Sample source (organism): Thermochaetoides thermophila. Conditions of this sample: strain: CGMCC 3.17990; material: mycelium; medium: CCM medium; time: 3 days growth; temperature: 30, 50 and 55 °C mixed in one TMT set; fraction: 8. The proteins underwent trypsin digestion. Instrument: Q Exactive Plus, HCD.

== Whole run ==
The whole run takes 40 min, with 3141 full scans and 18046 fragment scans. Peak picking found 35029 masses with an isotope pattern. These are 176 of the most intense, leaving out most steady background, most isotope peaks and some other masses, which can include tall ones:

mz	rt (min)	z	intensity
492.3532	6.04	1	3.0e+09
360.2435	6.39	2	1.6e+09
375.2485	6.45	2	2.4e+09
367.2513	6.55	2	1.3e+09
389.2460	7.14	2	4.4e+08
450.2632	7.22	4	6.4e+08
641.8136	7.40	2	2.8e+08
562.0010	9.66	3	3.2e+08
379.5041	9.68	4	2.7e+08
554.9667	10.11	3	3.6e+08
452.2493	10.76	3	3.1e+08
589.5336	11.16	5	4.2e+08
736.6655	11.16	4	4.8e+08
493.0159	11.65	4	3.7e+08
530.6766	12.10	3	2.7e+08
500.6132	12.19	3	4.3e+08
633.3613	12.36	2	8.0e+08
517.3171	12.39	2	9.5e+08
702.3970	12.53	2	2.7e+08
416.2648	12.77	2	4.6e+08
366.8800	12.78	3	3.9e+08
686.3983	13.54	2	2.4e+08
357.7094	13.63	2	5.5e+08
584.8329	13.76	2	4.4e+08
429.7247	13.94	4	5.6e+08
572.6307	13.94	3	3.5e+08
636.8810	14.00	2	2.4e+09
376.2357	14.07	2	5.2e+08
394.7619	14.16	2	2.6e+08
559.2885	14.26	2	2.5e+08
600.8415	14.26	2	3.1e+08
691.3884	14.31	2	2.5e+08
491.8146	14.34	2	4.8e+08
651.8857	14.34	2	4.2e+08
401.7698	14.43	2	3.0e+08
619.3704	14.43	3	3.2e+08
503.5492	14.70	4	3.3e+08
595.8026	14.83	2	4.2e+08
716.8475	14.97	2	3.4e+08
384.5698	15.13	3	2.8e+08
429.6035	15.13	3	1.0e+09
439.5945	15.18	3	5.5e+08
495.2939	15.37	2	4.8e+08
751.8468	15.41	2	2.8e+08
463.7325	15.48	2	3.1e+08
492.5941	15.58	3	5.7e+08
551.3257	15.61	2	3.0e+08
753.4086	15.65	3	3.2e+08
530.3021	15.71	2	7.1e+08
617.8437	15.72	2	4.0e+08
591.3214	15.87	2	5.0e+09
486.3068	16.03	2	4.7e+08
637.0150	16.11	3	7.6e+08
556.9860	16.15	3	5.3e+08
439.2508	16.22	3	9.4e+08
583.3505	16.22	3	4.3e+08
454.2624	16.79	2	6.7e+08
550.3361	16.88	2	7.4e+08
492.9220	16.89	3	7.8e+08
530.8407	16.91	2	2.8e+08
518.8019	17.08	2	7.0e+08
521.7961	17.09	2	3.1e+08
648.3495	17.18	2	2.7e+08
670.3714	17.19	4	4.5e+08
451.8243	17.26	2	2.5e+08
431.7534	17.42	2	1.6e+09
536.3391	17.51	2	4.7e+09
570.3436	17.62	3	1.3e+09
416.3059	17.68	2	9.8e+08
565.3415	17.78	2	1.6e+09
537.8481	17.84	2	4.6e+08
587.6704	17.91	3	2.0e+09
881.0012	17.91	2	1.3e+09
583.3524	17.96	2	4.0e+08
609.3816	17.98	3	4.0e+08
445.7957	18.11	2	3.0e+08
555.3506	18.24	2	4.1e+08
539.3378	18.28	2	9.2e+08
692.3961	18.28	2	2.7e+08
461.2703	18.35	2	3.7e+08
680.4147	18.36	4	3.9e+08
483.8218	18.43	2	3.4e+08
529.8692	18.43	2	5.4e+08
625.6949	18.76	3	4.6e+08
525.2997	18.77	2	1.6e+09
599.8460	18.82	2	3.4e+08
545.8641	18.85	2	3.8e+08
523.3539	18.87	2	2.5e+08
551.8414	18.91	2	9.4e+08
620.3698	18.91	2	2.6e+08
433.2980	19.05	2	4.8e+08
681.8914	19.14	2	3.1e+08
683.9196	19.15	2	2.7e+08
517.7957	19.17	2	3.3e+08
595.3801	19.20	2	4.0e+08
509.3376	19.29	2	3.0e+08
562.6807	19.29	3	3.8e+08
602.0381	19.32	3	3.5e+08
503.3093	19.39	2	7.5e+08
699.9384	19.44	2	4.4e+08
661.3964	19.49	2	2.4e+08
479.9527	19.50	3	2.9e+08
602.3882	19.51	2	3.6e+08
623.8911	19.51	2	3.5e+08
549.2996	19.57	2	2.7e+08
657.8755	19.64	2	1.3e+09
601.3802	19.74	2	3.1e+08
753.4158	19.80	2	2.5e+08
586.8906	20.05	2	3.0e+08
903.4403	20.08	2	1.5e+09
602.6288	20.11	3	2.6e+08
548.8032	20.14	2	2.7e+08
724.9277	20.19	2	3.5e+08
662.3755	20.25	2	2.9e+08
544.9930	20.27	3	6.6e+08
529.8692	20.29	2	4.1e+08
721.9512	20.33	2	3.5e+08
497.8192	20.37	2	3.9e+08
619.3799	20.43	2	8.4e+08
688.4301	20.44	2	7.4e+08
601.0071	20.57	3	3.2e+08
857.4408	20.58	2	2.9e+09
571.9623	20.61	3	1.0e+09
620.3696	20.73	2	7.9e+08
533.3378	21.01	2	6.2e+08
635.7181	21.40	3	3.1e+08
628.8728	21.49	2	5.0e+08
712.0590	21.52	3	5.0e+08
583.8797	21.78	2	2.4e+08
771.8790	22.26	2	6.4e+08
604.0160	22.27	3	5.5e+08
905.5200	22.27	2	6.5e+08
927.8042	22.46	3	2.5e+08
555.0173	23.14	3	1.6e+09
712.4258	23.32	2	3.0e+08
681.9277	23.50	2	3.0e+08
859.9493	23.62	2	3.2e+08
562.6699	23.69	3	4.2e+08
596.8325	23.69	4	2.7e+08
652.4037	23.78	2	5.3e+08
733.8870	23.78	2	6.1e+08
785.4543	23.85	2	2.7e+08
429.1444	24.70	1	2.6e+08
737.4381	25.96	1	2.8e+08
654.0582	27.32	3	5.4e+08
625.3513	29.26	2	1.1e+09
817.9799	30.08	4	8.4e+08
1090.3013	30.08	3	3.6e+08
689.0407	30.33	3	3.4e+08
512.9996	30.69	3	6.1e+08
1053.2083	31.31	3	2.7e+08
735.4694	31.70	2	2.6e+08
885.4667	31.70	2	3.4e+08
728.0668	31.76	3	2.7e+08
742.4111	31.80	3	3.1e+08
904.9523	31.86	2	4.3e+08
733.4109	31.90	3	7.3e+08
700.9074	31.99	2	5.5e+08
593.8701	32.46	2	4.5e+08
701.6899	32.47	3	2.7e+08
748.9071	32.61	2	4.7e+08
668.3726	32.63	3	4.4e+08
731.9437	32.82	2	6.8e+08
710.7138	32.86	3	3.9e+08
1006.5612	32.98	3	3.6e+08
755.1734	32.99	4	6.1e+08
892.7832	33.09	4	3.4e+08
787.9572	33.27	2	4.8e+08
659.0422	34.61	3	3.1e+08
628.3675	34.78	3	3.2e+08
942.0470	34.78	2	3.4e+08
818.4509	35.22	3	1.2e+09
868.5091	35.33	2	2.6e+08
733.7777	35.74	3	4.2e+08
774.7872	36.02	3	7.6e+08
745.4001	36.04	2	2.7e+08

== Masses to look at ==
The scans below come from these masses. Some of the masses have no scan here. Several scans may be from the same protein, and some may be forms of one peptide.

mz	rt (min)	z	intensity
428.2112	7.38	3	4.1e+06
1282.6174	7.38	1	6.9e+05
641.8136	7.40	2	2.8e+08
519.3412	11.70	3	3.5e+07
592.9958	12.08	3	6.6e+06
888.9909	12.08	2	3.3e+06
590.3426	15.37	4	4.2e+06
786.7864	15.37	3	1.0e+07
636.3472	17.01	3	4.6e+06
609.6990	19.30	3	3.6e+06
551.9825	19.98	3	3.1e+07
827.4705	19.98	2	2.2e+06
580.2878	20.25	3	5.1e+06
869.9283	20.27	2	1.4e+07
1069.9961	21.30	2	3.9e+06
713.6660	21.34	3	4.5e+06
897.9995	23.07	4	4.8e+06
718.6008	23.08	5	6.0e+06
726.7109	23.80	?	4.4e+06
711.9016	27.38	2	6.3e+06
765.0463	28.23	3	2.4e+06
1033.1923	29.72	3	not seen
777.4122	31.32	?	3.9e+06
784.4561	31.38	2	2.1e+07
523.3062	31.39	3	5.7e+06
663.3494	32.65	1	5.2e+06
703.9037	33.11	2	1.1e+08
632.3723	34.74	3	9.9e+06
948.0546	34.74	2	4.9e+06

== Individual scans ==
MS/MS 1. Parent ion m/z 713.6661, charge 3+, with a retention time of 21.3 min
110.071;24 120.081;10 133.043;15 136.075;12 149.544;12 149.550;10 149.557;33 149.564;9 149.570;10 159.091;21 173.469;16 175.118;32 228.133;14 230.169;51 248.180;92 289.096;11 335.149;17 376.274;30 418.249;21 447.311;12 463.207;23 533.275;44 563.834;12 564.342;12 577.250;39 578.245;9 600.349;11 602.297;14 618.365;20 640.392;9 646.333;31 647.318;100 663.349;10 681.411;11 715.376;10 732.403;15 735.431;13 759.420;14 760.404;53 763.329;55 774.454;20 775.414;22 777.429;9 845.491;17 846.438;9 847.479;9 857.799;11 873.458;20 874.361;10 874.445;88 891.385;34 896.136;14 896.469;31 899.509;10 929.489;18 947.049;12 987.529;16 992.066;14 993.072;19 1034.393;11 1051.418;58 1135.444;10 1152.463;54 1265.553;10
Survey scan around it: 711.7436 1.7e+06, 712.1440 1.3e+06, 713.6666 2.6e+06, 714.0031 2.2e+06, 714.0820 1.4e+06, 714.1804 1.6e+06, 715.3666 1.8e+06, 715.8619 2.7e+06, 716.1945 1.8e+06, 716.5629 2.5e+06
Potential peptides:
- [+229.1629]-STN[+0.9840]NLNLTC[+57.0215]QWNQC[+57.0215]R	98%
From: C2H2-type domain-containing protein (CTHT_0025430, G0S5Z1, Chaetomium thermophilum)
Ion assignments: imm C(cam) (133.043); imm W (159.091); y1 (175.118); internal-NL (228.133); intact tag (230.169); internal-C[+57.0215]Q (289.096); y2 (335.149); b2 (418.249); y3 (463.207); b3 (533.275); y4 (577.250); b4 (647.318); a5 (732.403); b5 (760.404); y5 (763.329); y6-NH3 (874.361); b6 (874.445); y6 (891.385); b7 (987.529); y7-NH3 (1034.393); y7 (1051.418); y8-NH3 (1135.444); y8 (1152.463); y9 (1265.553)

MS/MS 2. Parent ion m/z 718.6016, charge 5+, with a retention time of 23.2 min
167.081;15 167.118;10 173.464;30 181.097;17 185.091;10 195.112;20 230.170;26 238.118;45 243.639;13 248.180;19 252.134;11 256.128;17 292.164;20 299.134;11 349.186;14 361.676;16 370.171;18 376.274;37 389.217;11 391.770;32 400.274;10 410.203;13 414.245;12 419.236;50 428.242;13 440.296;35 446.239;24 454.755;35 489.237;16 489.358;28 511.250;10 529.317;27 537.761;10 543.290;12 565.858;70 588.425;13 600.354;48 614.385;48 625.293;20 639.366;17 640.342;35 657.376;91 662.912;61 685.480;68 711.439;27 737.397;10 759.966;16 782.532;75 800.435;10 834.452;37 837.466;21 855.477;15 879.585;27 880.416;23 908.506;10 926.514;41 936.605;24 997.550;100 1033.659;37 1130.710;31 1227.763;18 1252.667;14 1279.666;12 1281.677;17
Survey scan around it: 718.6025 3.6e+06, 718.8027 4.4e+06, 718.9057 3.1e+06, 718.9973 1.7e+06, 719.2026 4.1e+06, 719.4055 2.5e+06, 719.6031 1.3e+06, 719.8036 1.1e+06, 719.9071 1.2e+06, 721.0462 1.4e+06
Potential peptides:
- [+229.1629]-AVEAGPTAAPSAPSAPSGGAPPPPPPPPGPPPVLK[+229.1629]	99%
From: Adenylyl cyclase-associated protein (CTHT_0034130, G0S645, Chaetomium thermophilum)
Ion assignments: internal-PS-H2O (167.081); internal-PP-CO (167.118); internal-PS (185.091); internal-PP (195.112); intact tag (230.170); internal-GPT-H2O (238.118); internal-PPG (252.134); internal-GPT (256.128); internal-PPP (292.164); internal-PSGG (299.134); internal-PPPG (349.186); internal-PSGGA (370.171); y1 (376.274); internal-PPPP (389.217); y5++ (391.770); b2 (400.274); y6++ (440.296); internal-PPPPG (446.239); y2 (489.358); internal-PSAPSA (511.250); b3 (529.317); internal-PPPPPG (543.290); y9++ (565.858); y3 (588.425); b4 (600.354); y10++ (614.385); b5-H2O (639.366); b5 (657.376); y11++ (662.912); y4 (685.480); y12++ (711.439); y13++ (759.966); y5 (782.532); b7-H2O (837.466); b7 (855.477); y6 (879.585); b8-H2O (908.506); b8 (926.514); y7 (936.605); b9 (997.550); y8 (1033.659); y9 (1130.710); y10 (1227.763); b12 (1252.667)

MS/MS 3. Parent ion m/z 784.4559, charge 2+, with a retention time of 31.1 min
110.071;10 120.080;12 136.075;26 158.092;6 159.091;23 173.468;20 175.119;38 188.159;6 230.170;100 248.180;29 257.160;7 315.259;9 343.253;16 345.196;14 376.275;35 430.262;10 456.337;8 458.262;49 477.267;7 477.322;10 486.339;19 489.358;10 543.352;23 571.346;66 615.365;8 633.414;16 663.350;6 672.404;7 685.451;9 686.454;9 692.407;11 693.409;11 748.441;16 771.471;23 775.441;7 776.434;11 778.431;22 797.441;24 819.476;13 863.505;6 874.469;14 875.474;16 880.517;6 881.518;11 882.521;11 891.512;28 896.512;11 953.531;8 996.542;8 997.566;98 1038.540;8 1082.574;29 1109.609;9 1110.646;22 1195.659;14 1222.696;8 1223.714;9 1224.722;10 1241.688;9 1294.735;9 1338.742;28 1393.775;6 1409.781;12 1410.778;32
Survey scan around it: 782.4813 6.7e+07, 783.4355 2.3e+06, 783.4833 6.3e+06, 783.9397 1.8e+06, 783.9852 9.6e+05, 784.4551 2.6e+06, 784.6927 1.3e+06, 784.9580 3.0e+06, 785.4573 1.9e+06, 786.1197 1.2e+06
Potential peptides:
- [+229.1629]-PMLPEVGELVVR	90%
From: Aspartate-semialdehyde dehydrogenase (CTHT_0014710, G0S1T1, Chaetomium thermophilum)
Ion assignments: y1-NH3 (158.092); y1 (175.119); intact tag (230.170); y2-NH3 (257.160); b2 (458.262); y4 (486.339); a3 (543.352); b3 (571.346); y6 (672.404); y7 (771.471); b5 (797.441); b6 (896.512); b7 (953.531); y9 (997.566); b8 (1082.574); y10 (1110.646); b9 (1195.659); y11 (1241.688); b10 (1294.735)

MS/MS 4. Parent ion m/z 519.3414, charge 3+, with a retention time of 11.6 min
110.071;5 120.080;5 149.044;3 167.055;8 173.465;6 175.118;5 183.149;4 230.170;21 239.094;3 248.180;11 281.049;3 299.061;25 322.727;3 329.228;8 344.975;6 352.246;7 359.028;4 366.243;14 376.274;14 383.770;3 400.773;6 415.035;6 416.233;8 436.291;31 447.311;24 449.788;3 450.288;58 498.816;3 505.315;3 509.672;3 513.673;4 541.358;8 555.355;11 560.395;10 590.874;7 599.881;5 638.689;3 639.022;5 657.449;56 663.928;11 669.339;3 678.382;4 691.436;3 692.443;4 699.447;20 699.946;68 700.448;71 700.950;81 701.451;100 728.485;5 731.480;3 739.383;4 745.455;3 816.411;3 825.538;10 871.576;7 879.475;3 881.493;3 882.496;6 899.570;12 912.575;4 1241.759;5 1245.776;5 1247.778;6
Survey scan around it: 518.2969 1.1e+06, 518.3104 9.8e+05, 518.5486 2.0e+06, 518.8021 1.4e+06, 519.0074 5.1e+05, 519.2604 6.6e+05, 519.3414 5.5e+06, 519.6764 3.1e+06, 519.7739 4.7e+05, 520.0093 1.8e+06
Potential peptides:
- [+229.1629]-GK[+229.1629]SPAPIAK[+229.1629]	99%
From: Adenylyl cyclase-associated protein (CTHT_0034130, G0S645, Chaetomium thermophilum)
Ion assignments: intact tag (230.170); b2++ (322.727); y4++ (329.228); b3++ (366.243); y1 (376.274); y2 (447.311); b5++ (450.288); b6++ (498.816); b7++ (555.355); y3 (560.395); b8++ (590.874); y4 (657.449); y5 (728.485); b3 (731.480); y6 (825.538); a5 (871.576); b5 (899.570); y7 (912.575)

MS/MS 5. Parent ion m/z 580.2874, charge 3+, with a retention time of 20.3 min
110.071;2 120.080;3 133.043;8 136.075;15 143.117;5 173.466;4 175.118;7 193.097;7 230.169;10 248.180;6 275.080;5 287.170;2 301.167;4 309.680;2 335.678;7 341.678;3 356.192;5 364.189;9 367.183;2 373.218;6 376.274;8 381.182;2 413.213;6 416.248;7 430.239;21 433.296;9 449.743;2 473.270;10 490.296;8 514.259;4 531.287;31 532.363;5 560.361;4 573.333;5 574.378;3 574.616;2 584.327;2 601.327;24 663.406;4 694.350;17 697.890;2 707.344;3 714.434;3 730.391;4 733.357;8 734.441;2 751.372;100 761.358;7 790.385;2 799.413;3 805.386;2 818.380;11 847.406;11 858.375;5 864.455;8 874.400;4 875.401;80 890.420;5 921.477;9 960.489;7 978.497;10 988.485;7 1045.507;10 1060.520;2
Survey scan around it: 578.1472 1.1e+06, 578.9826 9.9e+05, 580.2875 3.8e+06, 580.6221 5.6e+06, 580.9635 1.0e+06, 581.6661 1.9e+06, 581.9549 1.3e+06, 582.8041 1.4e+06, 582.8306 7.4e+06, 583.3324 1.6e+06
Potential peptides:
- [+229.1629]-WGQC[+57.0215]GGIGYTGPTR	99%
From: Alpha-L-arabinofuranosidase (CTHT_0034750, G0S6F6, Chaetomium thermophilum)
Ion assignments: imm C(cam) (133.043); imm Y (136.075); y1 (175.118); intact tag (230.169); internal-C[+57.0215]GG (275.080); y3-NH3 (356.192); y7-H2O++ (367.183); y3 (373.218); y4-NH3 (413.213); b1 (416.248); y4 (430.239); b2 (473.270); y5-NH3 (514.259); y5 (531.287); a3 (573.333); parent-NH3+++ (574.616); b3 (601.327); y6 (694.350); y7-H2O (733.357); y7 (751.372); b4 (761.358); a5 (790.385); b5 (818.380); a6 (847.406); b6-NH3 (858.375); y8 (864.455); b6 (875.401); y9 (921.477); y10-H2O (960.489); y10 (978.497); b7 (988.485); b8 (1045.507)

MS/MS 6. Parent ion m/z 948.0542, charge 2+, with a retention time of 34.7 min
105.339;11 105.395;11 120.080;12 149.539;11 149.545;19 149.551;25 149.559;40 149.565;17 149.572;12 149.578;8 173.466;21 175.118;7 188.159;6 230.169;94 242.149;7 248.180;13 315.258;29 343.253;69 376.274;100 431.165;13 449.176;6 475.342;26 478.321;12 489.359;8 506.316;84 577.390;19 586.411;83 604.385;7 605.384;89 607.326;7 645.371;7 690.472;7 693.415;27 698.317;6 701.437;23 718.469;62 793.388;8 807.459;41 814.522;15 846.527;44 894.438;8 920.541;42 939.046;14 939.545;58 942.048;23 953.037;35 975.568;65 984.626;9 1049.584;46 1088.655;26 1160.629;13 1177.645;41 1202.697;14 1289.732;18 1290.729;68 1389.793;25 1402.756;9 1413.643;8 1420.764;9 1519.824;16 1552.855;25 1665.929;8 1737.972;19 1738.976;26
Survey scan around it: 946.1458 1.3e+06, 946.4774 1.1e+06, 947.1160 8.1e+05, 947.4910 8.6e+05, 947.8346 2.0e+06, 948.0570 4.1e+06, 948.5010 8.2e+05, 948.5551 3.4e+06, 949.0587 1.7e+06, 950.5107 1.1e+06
Potential peptides:
- [+229.1629]-LYVLQELNSMVK[+229.1629]	99%
From: Transcriptional regulatory protein (CTHT_0027090, G0S6W3, Chaetomium thermophilum)
Ion assignments: intact tag (230.169); internal-LQ (242.149); a1 (315.258); b1 (343.253); y1 (376.274); y2 (475.342); a2 (478.321); b2 (506.316); a3 (577.390); b3 (605.384); a4 (690.472); y4 (693.415); b4 (718.469); y5 (807.459); b5 (846.527); y6 (920.541); parent-H2O++ (939.046); parent-NH3++ (939.545); b6 (975.568); y7 (1049.584); b7 (1088.655); y8 (1177.645); b8 (1202.697); b9 (1289.732); y9 (1290.729); y10 (1389.793); b10-H2O (1402.756); b10 (1420.764); b11 (1519.824); y11 (1552.855)

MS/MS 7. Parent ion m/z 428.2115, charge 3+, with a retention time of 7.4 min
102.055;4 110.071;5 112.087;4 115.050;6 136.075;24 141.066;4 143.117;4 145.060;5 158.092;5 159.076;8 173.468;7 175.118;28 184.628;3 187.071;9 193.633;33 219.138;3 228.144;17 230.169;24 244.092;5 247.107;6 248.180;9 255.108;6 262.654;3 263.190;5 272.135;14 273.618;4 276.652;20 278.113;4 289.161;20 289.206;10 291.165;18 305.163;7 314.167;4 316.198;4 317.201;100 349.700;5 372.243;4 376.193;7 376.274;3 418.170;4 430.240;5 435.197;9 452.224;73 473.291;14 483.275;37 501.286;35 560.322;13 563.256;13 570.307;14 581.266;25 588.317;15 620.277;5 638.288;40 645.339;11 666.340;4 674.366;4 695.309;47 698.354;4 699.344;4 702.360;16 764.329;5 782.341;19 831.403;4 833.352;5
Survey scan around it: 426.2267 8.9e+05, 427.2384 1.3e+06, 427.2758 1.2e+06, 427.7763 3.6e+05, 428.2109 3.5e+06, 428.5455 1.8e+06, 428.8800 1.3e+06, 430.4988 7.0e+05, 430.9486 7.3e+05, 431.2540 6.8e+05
Potential peptides:
- [+229.1629]-SPSSGGEYNR	99%
From: Alpha-L-arabinofuranosidase (CTHT_0034750, G0S6F6, Chaetomium thermophilum)
Ion assignments: imm E (102.055); imm R-NH3 (112.087); internal-GG (115.050); imm Y (136.075); internal-SG (145.060); y1-NH3 (158.092); internal-GE-CO (159.076); y1 (175.118); internal-GE (187.071); intact tag (230.169); internal-GGE (244.092); y2-NH3 (272.135); internal-YN (278.113); y2 (289.161); a1 (289.206); b1 (317.201); y3 (452.224); a3 (473.291); b3-H2O (483.275); b3 (501.286); a4 (560.322); y4-H2O (563.256); b4-H2O (570.307); y4 (581.266); b4 (588.317); y5-H2O (620.277); y5 (638.288); b5 (645.339); a6 (674.366); y6 (695.309); b6 (702.360); y7-H2O (764.329); y7 (782.341); b7 (831.403)

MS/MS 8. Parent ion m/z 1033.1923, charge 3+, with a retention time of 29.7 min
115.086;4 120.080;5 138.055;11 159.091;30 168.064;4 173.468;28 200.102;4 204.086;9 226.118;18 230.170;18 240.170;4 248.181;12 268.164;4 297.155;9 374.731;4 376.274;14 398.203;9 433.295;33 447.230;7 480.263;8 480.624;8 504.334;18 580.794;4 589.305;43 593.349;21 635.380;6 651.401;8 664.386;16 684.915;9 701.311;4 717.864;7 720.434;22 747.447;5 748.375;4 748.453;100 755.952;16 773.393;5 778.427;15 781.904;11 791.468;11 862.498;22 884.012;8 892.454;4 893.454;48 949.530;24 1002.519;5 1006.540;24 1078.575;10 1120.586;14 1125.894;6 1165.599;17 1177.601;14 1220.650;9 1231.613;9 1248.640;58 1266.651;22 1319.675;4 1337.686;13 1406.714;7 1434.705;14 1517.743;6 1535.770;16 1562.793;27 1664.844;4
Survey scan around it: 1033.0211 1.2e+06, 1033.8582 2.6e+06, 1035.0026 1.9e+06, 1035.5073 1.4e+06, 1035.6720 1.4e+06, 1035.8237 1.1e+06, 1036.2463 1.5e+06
Potential peptides:
- [+229.1629]-SYIANDLNGAWTPQATSESNPFAGK[+229.1629]	99%
From: Alpha-L-arabinofuranosidase (CTHT_0034750, G0S6F6, Chaetomium thermophilum)
Ion assignments: imm F (120.080); imm W (159.091); internal-QA (200.102); internal-PQ (226.118); intact tag (230.170); internal-PQA (297.155); y5++ (374.731); y1 (376.274); internal-TPQA (398.203); y2 (433.295); b2 (480.263); y3 (504.334); b3 (593.349); y4 (651.401); b4 (664.386); y5 (748.453); y13-NH3++ (773.393); b5 (778.427); y13++ (781.904); y6 (862.498); b6 (893.454); y7 (949.530); b7 (1006.540); y8 (1078.575); b8 (1120.586); y9 (1165.599); b9 (1177.601); a10 (1220.650); b10-NH3 (1231.613); b10 (1248.640); y10 (1266.651); y11-H2O (1319.675); y11 (1337.686); b11 (1434.705); b12-H2O (1517.743); b12 (1535.770); y13 (1562.793)

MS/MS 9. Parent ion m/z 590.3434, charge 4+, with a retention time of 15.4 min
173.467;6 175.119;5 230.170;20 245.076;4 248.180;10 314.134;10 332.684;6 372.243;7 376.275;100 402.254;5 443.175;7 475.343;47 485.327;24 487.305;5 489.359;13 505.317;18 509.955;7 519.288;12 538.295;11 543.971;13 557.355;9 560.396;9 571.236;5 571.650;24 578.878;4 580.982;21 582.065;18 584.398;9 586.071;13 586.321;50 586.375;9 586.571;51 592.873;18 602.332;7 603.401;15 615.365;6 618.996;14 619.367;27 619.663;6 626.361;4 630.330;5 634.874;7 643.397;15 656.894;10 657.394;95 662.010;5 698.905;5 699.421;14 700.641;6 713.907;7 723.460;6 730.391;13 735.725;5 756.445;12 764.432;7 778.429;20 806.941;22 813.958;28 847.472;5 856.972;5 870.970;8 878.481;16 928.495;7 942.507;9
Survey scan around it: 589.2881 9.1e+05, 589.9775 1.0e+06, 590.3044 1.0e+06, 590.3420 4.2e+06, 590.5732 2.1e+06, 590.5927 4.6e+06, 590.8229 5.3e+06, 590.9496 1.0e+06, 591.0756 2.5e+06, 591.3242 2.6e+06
Potential peptides:
- [+229.1629]-AAIVN[+0.9840]GK[+229.1629]AEPTDEQVK[+229.1629]	99%
From: Putative nucleosome assembly protein (CTHT_0028090, G0S7G8, Chaetomium thermophilum)
Ion assignments: intact tag (230.170); internal-DE (245.076); internal-PTD (314.134); b2 (372.243); y1 (376.275); internal-EPTD (443.175); y2 (475.343); b3 (485.327); b7++ (557.355); internal-PTDEQ (571.236); b4 (584.398); y3-NH3 (586.375); b8++ (592.873); y3 (603.401); internal-GK[+229.1629]AE (615.365); b9++ (657.394); b5 (699.421); b6 (756.445); b12++ (813.958); y5 (847.472); b13++ (878.481); b14++ (942.507)

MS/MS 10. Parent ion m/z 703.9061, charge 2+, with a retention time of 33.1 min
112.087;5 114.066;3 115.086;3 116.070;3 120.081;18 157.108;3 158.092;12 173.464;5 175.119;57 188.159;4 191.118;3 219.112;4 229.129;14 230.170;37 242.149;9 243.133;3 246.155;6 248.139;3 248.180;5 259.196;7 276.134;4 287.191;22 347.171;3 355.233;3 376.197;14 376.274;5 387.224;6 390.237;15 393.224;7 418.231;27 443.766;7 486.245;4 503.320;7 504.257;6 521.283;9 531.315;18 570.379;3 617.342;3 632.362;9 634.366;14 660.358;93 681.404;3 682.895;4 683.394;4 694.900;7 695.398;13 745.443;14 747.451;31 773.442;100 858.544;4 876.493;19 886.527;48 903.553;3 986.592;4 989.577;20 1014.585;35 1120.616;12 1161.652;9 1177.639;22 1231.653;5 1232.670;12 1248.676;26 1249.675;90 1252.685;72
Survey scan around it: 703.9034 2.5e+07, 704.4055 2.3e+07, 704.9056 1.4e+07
Potential peptides:
- [+229.1629]-GMLEIIQFAR	99%
From: Glycerol-3-phosphate dehydrogenase [NAD(+)] (CTHT_0056030, G0SC59, Chaetomium thermophilum)
Ion assignments: imm R-NH3 (112.087); imm F (120.081); y1-H2O (157.108); y1-NH3 (158.092); y1 (175.119); internal-FA-CO (191.118); internal-FA (219.112); y2-NH3 (229.129); intact tag (230.170); internal-IQ (242.149); internal-LE (243.133); y2 (246.155); internal-QF-CO (248.139); a1 (259.196); internal-QF (276.134); b1 (287.191); internal-QFA (347.171); internal-IIQ (355.233); y3-NH3 (376.197); a2 (390.237); y3 (393.224); b2 (418.231); a3 (503.320); y4-NH3 (504.257); y4 (521.283); b3 (531.315); y5-NH3 (617.342); a4 (632.362); y5 (634.366); b4 (660.358); parent-H2O++ (694.900); a5 (745.443); y6 (747.451); b5 (773.442); y7 (876.493); b6 (886.527); a7 (986.592); y8 (989.577); b7 (1014.585); y9 (1120.616); b8 (1161.652)

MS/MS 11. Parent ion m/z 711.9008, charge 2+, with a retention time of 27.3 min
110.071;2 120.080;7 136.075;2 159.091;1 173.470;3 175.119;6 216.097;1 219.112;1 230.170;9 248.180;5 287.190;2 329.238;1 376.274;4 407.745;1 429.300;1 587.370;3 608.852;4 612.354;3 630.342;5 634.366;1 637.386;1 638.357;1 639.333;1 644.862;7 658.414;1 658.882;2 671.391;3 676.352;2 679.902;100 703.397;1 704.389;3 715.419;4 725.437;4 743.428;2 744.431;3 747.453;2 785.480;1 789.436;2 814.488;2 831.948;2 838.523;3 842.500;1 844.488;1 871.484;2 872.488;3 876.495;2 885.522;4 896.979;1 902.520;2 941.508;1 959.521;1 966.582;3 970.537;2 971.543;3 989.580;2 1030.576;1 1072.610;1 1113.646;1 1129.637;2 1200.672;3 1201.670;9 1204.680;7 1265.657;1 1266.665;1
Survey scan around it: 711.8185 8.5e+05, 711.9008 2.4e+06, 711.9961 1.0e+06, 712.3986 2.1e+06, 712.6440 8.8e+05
Against scan 10, this peptide measures about 15.99 Da heavier. Shared peaks include that scan's b1, y1, y5, y6, y7 and y8. Moved by the same mass: scan 10's b4 to 676.352, b5 to 789.436, b6 to 902.520, b7 to 1030.576.
Potential peptides:
- [+229.1629]-GM[+15.9949]LEIIQFAR	90%
From: Glycerol-3-phosphate dehydrogenase [NAD(+)] (CTHT_0056030, G0SC59, Chaetomium thermophilum)
Ion assignments: imm F (120.080); y1 (175.119); intact tag (230.170); b1 (287.190); b4-CH4SO (612.354); y5 (634.366); b4 (676.352); parent-CH4SO++ (679.902); b5-CH4SO (725.437); y6 (747.453); b5 (789.436); b6-CH4SO (838.523); y7 (876.495); b6 (902.520); b7-CH4SO (966.582); y8 (989.580); b7 (1030.576); y9-CH4SO (1072.610); b8-CH4SO (1113.646)

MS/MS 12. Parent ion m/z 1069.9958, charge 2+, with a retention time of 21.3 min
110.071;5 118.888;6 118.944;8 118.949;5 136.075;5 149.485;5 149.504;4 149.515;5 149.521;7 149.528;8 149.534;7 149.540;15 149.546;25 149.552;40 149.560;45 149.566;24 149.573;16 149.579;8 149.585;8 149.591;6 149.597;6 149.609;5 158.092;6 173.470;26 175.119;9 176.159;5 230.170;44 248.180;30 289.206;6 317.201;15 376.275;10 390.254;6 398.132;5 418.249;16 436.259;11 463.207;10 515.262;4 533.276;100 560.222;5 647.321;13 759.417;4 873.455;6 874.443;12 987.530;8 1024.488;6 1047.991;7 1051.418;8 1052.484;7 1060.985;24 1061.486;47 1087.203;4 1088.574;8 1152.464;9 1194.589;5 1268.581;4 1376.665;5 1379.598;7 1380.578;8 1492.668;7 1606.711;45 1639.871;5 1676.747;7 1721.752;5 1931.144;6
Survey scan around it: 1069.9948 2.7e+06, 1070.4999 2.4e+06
The same neutral mass as scan 1, at another charge and at about the same time. Recurring here: scan 1's b3, b4, b6, b7, y1, y3, y7 and y8.
Potential peptides:
- [+229.1629]-STN[+0.9840]NLNLTC[+57.0215]QWNQC[+57.0215]R	99%
From: C2H2-type domain-containing protein (CTHT_0025430, G0S5Z1, Chaetomium thermophilum)
Ion assignments: y1-NH3 (158.092); y1 (175.119); intact tag (230.170); a1 (289.206); b1 (317.201); a2 (390.254); b2 (418.249); y3 (463.207); b3-H2O (515.262); b3 (533.276); y4-NH3 (560.222); b4 (647.321); b6 (874.443); b7 (987.530); y7 (1051.418); parent-H2O++ (1060.985); parent-NH3++ (1061.486); b8 (1088.574); y8 (1152.464); b10 (1376.665); y10 (1379.598); y11 (1492.668); y12 (1606.711); y13 (1721.752)

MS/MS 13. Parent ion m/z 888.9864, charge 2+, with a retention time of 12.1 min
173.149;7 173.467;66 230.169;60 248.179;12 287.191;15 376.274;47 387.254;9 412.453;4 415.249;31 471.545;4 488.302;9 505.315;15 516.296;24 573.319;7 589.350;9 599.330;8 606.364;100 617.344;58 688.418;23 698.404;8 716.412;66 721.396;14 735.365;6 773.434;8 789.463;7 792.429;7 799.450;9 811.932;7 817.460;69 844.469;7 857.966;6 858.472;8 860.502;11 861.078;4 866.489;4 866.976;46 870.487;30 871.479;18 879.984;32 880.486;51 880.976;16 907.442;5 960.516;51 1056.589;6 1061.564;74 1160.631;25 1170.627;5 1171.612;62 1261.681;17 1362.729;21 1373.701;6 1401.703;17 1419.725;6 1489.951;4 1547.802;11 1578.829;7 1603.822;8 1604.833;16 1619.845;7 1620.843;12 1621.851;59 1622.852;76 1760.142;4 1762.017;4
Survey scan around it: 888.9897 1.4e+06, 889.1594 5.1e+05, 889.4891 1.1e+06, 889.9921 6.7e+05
Potential peptides:
- [+229.1629]-GQTTVTAPADTEK[+229.1629]	99%
From: ATPase-like protein (CTHT_0069260, G0SHA0, Chaetomium thermophilum)
Ion assignments: intact tag (230.169); b1 (287.191); y1 (376.274); a2 (387.254); b2 (415.249); a3 (488.302); y2 (505.315); b3 (516.296); a4 (589.350); b4-H2O (599.330); y3 (606.364); b4 (617.344); a5 (688.418); b5-H2O (698.404); b5 (716.412); y4 (721.396); a6 (789.463); y5 (792.429); b6-H2O (799.450); b6 (817.460); b7-H2O (870.487); parent-H2O++ (879.984); parent-H2O++ 13C (880.486); y7 (960.516); b9 (1056.589); y8 (1061.564); y9 (1160.631); b10 (1171.612); y10 (1261.681); y11 (1362.729); a12 (1373.701); b12 (1401.703)

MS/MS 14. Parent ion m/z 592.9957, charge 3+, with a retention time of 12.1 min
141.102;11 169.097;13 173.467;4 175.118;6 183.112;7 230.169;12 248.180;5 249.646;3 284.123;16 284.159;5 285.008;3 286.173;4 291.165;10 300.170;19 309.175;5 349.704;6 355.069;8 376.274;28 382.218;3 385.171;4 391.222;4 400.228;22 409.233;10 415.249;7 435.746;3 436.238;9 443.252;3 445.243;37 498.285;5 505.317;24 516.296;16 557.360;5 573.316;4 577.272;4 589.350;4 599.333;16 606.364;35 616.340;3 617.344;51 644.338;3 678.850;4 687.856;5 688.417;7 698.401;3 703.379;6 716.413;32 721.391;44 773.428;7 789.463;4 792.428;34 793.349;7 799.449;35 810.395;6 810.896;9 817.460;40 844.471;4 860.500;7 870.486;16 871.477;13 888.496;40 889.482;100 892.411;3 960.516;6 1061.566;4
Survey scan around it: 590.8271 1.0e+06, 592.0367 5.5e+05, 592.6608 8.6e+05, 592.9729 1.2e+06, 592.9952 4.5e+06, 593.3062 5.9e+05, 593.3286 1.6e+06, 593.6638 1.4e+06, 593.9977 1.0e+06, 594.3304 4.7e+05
Same neutral mass as scan 13, in a different charge state and at about the same time. Recurring here: that scan's b6, y1, y2, y3, y4, y5, y7 and y8.
Potential peptides:
- [+229.1629]-GQTTVTAPADTEK[+229.1629]	99%
From: ATPase-like protein (CTHT_0069260, G0SHA0, Chaetomium thermophilum)
Ion assignments: internal-AP-CO (141.102); internal-AP (169.097); intact tag (230.169); internal-PAD (284.123); y1 (376.274); internal-PADT (385.171); b2 (415.249); y6-H2O++ (436.238); y6++ (445.243); b3-H2O (498.285); y2 (505.317); b3 (516.296); a4 (589.350); b4-H2O (599.333); y3 (606.364); b4 (617.344); a5 (688.417); b5-H2O (698.401); y4-H2O (703.379); b5 (716.413); y4 (721.391); a6 (789.463); y5 (792.428); b6-H2O (799.449); b6 (817.460); a7 (860.500); b7-H2O (870.486); b7-NH3 (871.477); b7 (888.496); y6 (889.482); y7 (960.516); y8 (1061.566)

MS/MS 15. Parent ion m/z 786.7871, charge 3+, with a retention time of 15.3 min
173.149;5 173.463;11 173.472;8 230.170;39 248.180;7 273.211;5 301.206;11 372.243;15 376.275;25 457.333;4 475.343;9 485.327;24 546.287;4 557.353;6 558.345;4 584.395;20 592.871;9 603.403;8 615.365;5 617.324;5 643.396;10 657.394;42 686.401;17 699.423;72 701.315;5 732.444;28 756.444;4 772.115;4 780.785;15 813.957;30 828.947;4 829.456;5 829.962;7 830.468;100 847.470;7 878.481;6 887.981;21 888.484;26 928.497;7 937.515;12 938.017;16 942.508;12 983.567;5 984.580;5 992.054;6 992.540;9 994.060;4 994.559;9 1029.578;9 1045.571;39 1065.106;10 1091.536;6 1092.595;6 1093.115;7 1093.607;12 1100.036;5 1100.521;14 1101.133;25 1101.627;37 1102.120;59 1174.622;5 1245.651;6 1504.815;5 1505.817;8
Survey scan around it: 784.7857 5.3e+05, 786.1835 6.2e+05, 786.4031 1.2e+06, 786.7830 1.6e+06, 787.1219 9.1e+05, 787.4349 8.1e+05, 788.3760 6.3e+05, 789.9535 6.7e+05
Same neutral mass as scan 9, in a different charge state and at about the same time. Recurring here: scan 9's b9++, b12++, b13++, b14++, y1, y2, y3 and y5.
Potential peptides:
- [+229.1629]-AAIVN[+0.9840]GK[+229.1629]AEPTDEQVK[+229.1629]	99%
From: Putative nucleosome assembly protein (CTHT_0028090, G0S7G8, Chaetomium thermophilum)
Ion assignments: intact tag (230.170); a1 (273.211); b1 (301.206); b2 (372.243); y1 (376.275); a3 (457.333); y2 (475.343); b3 (485.327); b7++ (557.353); internal-K[+229.1629]AE (558.345); b4 (584.395); b8++ (592.871); y3 (603.403); internal-GK[+229.1629]AE (615.365); b9++ (657.394); b5 (699.423); y4 (732.444); b6 (756.444); parent-H2O+++ (780.785); b12++ (813.957); y5-H2O (829.456); y11++ (830.468); y5 (847.470); b13++ (878.481); y12++ (887.981); y12++ 13C (888.484); y13++ (937.515); y13++ 13C (938.017); b14++ (942.508); y14++ (994.060); y14++ 13C (994.559); y15++ (1029.578); y7 (1045.571); y8 (1174.622); y9 (1245.651)

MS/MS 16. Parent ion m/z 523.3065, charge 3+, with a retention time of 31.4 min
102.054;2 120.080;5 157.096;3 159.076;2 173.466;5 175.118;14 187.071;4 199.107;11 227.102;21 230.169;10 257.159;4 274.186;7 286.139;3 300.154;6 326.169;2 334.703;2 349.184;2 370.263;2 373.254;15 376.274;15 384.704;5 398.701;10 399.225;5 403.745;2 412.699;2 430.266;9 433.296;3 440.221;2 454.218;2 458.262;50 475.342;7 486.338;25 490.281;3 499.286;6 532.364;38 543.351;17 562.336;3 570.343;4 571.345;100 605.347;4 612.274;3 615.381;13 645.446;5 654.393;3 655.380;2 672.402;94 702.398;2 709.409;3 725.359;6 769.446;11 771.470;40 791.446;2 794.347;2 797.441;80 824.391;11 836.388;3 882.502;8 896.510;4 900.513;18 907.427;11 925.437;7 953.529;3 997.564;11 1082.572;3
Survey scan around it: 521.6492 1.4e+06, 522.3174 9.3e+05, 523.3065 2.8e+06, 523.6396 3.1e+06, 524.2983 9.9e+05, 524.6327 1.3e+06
The same neutral mass as scan 3, in a different charge state and at about the same time. Shared peaks include scan 3's b6, b7, b8, y1, y4, y6, y7 and y9.
Potential peptides:
- [+229.1629]-PMLPEVGELVVR	90%
From: Aspartate-semialdehyde dehydrogenase (CTHT_0014710, G0S1T1, Chaetomium thermophilum)
Ion assignments: imm E (102.054); internal-VG (157.096); internal-GE-CO (159.076); y1 (175.118); internal-GE (187.071); internal-PE-CO (199.107); internal-PE (227.102); intact tag (230.169); y2-NH3 (257.159); y2 (274.186); internal-EVG (286.139); internal-GEL (300.154); internal-PEV (326.169); y3 (373.254); internal-VGEL (399.225); a2 (430.266); b2 (458.262); y4 (486.338); y9-H2O++ (490.281); y9++ (499.286); a3 (543.351); b3 (571.345); y5 (615.381); y6-H2O (654.393); y6-NH3 (655.380); y6 (672.402); a5 (769.446); y7 (771.470); b5 (797.441); y8-H2O (882.502); b6 (896.510); y8 (900.513); b7 (953.529); y9 (997.564); b8 (1082.572)

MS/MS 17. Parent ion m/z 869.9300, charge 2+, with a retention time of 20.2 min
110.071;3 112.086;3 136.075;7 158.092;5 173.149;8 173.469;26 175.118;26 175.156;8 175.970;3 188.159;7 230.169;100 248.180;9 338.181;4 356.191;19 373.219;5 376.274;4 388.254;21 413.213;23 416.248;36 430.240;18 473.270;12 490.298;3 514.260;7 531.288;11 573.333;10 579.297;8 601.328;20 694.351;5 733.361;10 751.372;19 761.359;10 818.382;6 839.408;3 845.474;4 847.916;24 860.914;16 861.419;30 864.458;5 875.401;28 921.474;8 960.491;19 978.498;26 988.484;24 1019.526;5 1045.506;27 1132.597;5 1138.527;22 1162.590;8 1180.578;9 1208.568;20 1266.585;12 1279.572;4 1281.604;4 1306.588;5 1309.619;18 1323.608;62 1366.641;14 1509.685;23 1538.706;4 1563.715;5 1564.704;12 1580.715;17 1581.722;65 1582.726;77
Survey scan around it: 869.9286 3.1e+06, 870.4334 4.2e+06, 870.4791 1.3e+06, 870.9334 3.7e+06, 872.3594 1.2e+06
The same neutral mass as scan 5, at another charge and at about the same time. Recurring here: scan 5's y3, y4, y5, y6, y7, y8, y9 and y10.
Potential peptides:
- [+229.1629]-WGQC[+57.0215]GGIGYTGPTR	99%
From: Alpha-L-arabinofuranosidase (CTHT_0034750, G0S6F6, Chaetomium thermophilum)
Ion assignments: imm R-NH3 (112.086); imm Y (136.075); y1-NH3 (158.092); y1 (175.118); intact tag (230.169); y3-NH3 (356.191); y3 (373.219); a1 (388.254); y4-NH3 (413.213); b1 (416.248); y4 (430.240); b2 (473.270); y5-NH3 (514.260); y5 (531.288); a3 (573.333); b3 (601.328); y6 (694.351); y7-H2O (733.361); y7 (751.372); b4 (761.359); b5 (818.382); parent-NH3++ (861.419); y8 (864.458); b6 (875.401); y9 (921.474); y10-H2O (960.491); y10 (978.498); b7 (988.484); b8 (1045.506); y11 (1138.527); a9 (1180.578); b9 (1208.568); y12 (1266.585); y13-NH3 (1306.588); b10 (1309.619); y13 (1323.608); b11 (1366.641)

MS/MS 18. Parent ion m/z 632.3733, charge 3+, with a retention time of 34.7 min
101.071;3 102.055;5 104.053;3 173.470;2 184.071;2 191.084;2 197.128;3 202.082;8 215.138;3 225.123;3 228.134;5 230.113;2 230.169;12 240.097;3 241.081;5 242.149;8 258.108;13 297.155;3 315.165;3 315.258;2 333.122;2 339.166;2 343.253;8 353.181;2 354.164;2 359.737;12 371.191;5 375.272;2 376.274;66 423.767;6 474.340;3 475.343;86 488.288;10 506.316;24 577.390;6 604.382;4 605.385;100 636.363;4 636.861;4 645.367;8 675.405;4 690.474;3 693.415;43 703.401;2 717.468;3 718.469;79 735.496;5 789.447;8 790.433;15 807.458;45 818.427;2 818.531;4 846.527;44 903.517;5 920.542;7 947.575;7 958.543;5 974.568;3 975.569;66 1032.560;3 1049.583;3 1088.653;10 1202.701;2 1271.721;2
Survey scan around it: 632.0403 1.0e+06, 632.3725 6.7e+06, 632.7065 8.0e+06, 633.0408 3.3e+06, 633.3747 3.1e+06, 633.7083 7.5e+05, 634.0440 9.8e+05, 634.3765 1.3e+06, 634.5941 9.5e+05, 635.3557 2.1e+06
Same neutral mass as scan 6, at another charge and at about the same time. Recurring here: scan 6's b7, b8, y1, y2, y4, y5, y6 and y7.
Potential peptides:
- [+229.1629]-LYVLQELNSMVK[+229.1629]	99%
From: Transcriptional regulatory protein (CTHT_0027090, G0S6W3, Chaetomium thermophilum)
Ion assignments: imm Q (101.071); imm E (102.055); imm M (104.053); internal-NS-H2O (184.071); internal-NS (202.082); internal-LN (228.134); internal-QE-CO (230.113); intact tag (230.169); internal-QE-H2O (240.097); internal-LQ (242.149); internal-QE (258.108); internal-LNS-H2O (297.155); internal-LNS (315.165); a1 (315.258); internal-NSM (333.122); b1 (343.253); internal-LQE-H2O (353.181); internal-LQE (371.191); y1 (376.274); y2 (475.343); b2 (506.316); a3 (577.390); b3 (605.385); y9-H2O++ (636.861); y4-H2O (675.405); a4 (690.474); y4 (693.415); b4 (718.469); y5-H2O (789.447); y5-NH3 (790.433); y5 (807.458); a5 (818.531); b5 (846.527); y6-NH3 (903.517); y6 (920.542); a6 (947.575); b6-NH3 (958.543); b6 (975.569); y7-NH3 (1032.560); y7 (1049.583); b7 (1088.653); b8 (1202.701); b9-H2O (1271.721)

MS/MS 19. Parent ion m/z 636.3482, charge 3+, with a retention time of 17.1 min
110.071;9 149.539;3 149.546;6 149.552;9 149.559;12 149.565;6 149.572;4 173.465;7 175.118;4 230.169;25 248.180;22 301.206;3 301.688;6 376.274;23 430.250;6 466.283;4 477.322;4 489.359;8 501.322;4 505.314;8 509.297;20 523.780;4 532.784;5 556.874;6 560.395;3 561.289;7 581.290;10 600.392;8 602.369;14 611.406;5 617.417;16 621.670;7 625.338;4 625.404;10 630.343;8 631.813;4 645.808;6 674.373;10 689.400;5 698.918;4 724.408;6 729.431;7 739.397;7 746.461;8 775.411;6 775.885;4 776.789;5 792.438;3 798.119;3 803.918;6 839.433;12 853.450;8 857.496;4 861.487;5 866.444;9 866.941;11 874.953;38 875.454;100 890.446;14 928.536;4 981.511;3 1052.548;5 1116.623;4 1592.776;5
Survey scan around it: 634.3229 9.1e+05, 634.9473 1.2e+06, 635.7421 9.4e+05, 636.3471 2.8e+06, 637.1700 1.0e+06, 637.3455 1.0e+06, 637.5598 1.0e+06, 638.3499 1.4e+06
Potential peptides:
- [+229.1629]-AEMITDRDEGALK[+229.1629]	99%
From: Putative nucleosome assembly protein (CTHT_0028090, G0S7G8, Chaetomium thermophilum)
Ion assignments: intact tag (230.169); b1 (301.206); y1 (376.274); b2 (430.250); y2 (489.359); y7++ (509.297); b7++ (523.780); y3 (560.395); b3 (561.289); b8++ (581.290); y4-NH3 (600.392); y4 (617.417); parent-H2O+++ (630.343); b9++ (645.808); b4 (674.373); y5-NH3 (729.431); y11++ (739.397); y5 (746.461); y12++ (803.918); y6 (861.487); b6 (890.446)

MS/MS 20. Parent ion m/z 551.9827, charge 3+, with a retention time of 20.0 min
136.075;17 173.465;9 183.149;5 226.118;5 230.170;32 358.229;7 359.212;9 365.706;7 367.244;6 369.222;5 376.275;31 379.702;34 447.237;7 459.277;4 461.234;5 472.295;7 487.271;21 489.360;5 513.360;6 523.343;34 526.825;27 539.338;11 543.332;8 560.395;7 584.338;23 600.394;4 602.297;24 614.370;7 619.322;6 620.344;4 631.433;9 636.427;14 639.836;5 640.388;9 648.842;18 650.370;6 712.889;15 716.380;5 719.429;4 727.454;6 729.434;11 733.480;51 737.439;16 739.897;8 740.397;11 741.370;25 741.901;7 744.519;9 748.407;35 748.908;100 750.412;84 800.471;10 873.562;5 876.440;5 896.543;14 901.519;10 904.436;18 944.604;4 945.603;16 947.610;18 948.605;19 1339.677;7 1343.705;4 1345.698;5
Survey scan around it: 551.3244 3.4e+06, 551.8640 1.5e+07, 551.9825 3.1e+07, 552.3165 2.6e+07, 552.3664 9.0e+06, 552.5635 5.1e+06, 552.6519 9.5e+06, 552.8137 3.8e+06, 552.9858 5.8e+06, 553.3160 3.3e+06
Potential peptides:
- [+229.1629]-GAEDRYPLFK[+229.1629]	99%
From: Glycerol-3-phosphate dehydrogenase [NAD(+)] (CTHT_0056030, G0SC59, Chaetomium thermophilum)
Ion assignments: imm Y (136.075); intact tag (230.170); b2 (358.229); y4++ (367.244); y1 (376.275); b5++ (379.702); a3 (459.277); b6++ (461.234); b3 (487.271); y2 (523.343); y6++ (526.825); y7++ (584.338); b4 (602.297); y3 (636.427); b9++ (639.836); y4 (733.480); b5-NH3 (741.370); y5 (896.543); b6-NH3 (904.436)

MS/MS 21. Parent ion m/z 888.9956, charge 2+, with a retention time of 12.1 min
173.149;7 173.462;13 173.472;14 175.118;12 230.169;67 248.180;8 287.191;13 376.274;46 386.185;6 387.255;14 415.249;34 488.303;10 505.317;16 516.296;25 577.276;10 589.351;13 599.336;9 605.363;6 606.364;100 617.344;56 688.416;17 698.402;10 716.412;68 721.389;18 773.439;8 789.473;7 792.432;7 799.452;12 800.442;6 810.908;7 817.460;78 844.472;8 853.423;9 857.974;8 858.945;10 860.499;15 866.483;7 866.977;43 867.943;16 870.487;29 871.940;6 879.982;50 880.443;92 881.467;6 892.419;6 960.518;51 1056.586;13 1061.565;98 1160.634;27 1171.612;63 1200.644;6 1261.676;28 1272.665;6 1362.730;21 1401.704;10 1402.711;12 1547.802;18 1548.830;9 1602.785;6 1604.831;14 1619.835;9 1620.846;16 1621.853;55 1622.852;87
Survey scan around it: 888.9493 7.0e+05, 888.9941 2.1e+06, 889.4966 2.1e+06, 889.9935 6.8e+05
The same neutral mass as scan 14, at another charge and at about the same time. Shared peaks include that scan's b6, y1, y2, y3, y4, y5, y7 and y8.
Potential peptides:
- [+229.1629]-GQTTVTAPADTEK[+229.1629]	90%
From: ATPase-like protein (CTHT_0069260, G0SHA0, Chaetomium thermophilum)
Ion assignments: intact tag (230.169); b1 (287.191); y1 (376.274); a2 (387.255); b2 (415.249); a3 (488.303); y2 (505.317); b3 (516.296); a4 (589.351); b4-H2O (599.336); y3 (606.364); b4 (617.344); a5 (688.416); b5-H2O (698.402); b5 (716.412); y4 (721.389); y5 (792.432); b6-H2O (799.452); b6 (817.460); b7-H2O (870.487); parent-H2O++ (879.982); y7 (960.518); b9 (1056.586); y8 (1061.565); y9 (1160.634); b10 (1171.612); y10 (1261.676); b11 (1272.665); y11 (1362.730); b12 (1401.704); b12 13C (1402.711)

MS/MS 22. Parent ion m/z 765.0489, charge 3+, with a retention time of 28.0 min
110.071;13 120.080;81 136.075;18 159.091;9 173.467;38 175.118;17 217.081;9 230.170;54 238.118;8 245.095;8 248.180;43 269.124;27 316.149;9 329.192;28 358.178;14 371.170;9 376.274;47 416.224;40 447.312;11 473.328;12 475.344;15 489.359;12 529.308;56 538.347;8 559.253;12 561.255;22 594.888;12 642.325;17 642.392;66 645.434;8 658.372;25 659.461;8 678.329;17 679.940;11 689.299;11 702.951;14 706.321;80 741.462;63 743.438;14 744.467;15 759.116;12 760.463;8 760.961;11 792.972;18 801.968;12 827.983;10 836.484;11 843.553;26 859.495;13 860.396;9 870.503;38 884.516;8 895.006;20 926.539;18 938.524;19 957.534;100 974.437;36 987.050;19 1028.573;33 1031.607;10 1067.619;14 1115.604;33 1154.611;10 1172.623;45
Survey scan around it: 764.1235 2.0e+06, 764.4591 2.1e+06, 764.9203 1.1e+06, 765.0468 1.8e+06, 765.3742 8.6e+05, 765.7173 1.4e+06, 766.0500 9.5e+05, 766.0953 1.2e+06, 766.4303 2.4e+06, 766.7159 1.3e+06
Potential peptides:
- M[+15.9949]PISNFPGNFGSASEVIISGPR	99%
From: Alpha-L-arabinofuranosidase (CTHT_0034750, G0S6F6, Chaetomium thermophilum)
Ion assignments: imm F (120.080); y1 (175.118); internal-SE (217.081); b2 (245.095); internal-PGN (269.124); internal-SEV (316.149); y3 (329.192); b3 (358.178); y4 (416.224); y5 (529.308); b5 (559.253); b6-CH4SO (642.325); y6 (642.392); a6 (678.329); b6-NH3 (689.299); b6 (706.321); y7 (741.462); b8 (860.396); y8 (870.503); y9 (957.534); b9 (974.437); y10 (1028.573); y11 (1115.604); y12-H2O (1154.611); y12 (1172.623)

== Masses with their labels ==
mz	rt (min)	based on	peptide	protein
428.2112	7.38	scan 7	[+229.1629]-SPSSGGEYNR	Alpha-L-arabinofuranosidase (G0S6F6)
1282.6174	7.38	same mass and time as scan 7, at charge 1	[+229.1629]-SPSSGGEYNR	Alpha-L-arabinofuranosidase (G0S6F6)
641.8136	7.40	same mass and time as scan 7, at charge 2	[+229.1629]-SPSSGGEYNR	Alpha-L-arabinofuranosidase (G0S6F6)
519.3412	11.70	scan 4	[+229.1629]-GK[+229.1629]SPAPIAK[+229.1629]	Adenylyl cyclase-associated protein (G0S645)
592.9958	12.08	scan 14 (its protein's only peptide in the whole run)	[+229.1629]-GQTTVTAPADTEK[+229.1629]	ATPase-like protein (G0SHA0) (rests on one peptide)
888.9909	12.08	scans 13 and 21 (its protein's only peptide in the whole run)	[+229.1629]-GQTTVTAPADTEK[+229.1629]	ATPase-like protein (G0SHA0) (rests on one peptide)
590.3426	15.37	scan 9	[+229.1629]-AAIVN[+0.9840]GK[+229.1629]AEPTDEQVK[+229.1629]	Putative nucleosome assembly protein (G0S7G8)
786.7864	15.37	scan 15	[+229.1629]-AAIVN[+0.9840]GK[+229.1629]AEPTDEQVK[+229.1629]	Putative nucleosome assembly protein (G0S7G8)
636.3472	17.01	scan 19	[+229.1629]-AEMITDRDEGALK[+229.1629]	Putative nucleosome assembly protein (G0S7G8)
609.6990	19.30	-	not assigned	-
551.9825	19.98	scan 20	[+229.1629]-GAEDRYPLFK[+229.1629]	Glycerol-3-phosphate dehydrogenase [NAD(+)] (G0SC59)
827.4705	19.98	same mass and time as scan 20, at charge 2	[+229.1629]-GAEDRYPLFK[+229.1629]	Glycerol-3-phosphate dehydrogenase [NAD(+)] (G0SC59)
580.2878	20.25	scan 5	[+229.1629]-WGQC[+57.0215]GGIGYTGPTR	Alpha-L-arabinofuranosidase (G0S6F6)
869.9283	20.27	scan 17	[+229.1629]-WGQC[+57.0215]GGIGYTGPTR	Alpha-L-arabinofuranosidase (G0S6F6)
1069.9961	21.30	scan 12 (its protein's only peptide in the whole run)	[+229.1629]-STN[+0.9840]NLNLTC[+57.0215]QWNQC[+57.0215]R	C2H2-type domain-containing protein (G0S5Z1) (rests on one peptide)
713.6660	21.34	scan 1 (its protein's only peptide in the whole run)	[+229.1629]-STN[+0.9840]NLNLTC[+57.0215]QWNQC[+57.0215]R	C2H2-type domain-containing protein (G0S5Z1) (rests on one peptide)
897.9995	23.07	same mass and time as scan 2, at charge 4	[+229.1629]-AVEAGPTAAPSAPSAPSGGAPPPPPPPPGPPPVLK[+229.1629]	Adenylyl cyclase-associated protein (G0S645)
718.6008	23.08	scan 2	[+229.1629]-AVEAGPTAAPSAPSAPSGGAPPPPPPPPGPPPVLK[+229.1629]	Adenylyl cyclase-associated protein (G0S645)
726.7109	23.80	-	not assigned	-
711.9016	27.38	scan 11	[+229.1629]-GM[+15.9949]LEIIQFAR	Glycerol-3-phosphate dehydrogenase [NAD(+)] (G0SC59)
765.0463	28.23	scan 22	M[+15.9949]PISNFPGNFGSASEVIISGPR	Alpha-L-arabinofuranosidase (G0S6F6)
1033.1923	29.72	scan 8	[+229.1629]-SYIANDLNGAWTPQATSESNPFAGK[+229.1629]	Alpha-L-arabinofuranosidase (G0S6F6)
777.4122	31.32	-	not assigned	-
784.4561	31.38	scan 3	[+229.1629]-PMLPEVGELVVR	Aspartate-semialdehyde dehydrogenase (G0S1T1)
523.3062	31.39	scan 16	[+229.1629]-PMLPEVGELVVR	Aspartate-semialdehyde dehydrogenase (G0S1T1)
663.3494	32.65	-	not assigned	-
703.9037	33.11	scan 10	[+229.1629]-GMLEIIQFAR	Glycerol-3-phosphate dehydrogenase [NAD(+)] (G0SC59)
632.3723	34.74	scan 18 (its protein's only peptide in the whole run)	[+229.1629]-LYVLQELNSMVK[+229.1629]	Transcriptional regulatory protein (G0S6W3) (rests on one peptide)
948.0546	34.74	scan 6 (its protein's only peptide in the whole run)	[+229.1629]-LYVLQELNSMVK[+229.1629]	Transcriptional regulatory protein (G0S6W3) (rests on one peptide)

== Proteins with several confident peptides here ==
- Scans 2 and 4: 2 peptides of Adenylyl cyclase-associated protein (CTHT_0034130, G0S645, Chaetomium thermophilum). These scans cover residues 263-297 and 358-366 of its 540 residues.
- Scans 5, 7, 8, 17 and 22: 4 peptides of Alpha-L-arabinofuranosidase (CTHT_0034750, G0S6F6, Chaetomium thermophilum). These scans cover residues 187-208, 244-268, 308-317 and 362-375 of its 1022 residues.
- Scans 9, 15 and 19: 2 peptides of Putative nucleosome assembly protein (CTHT_0028090, G0S7G8, Chaetomium thermophilum). These scans cover residues 130-145 and 195-207 of its 408 residues.
- Scans 10, 11 and 20: 2 peptides of Glycerol-3-phosphate dehydrogenase [NAD(+)] (CTHT_0056030, G0SC59, Chaetomium thermophilum). These scans cover residues 294-303 and 378-387 of its 408 residues.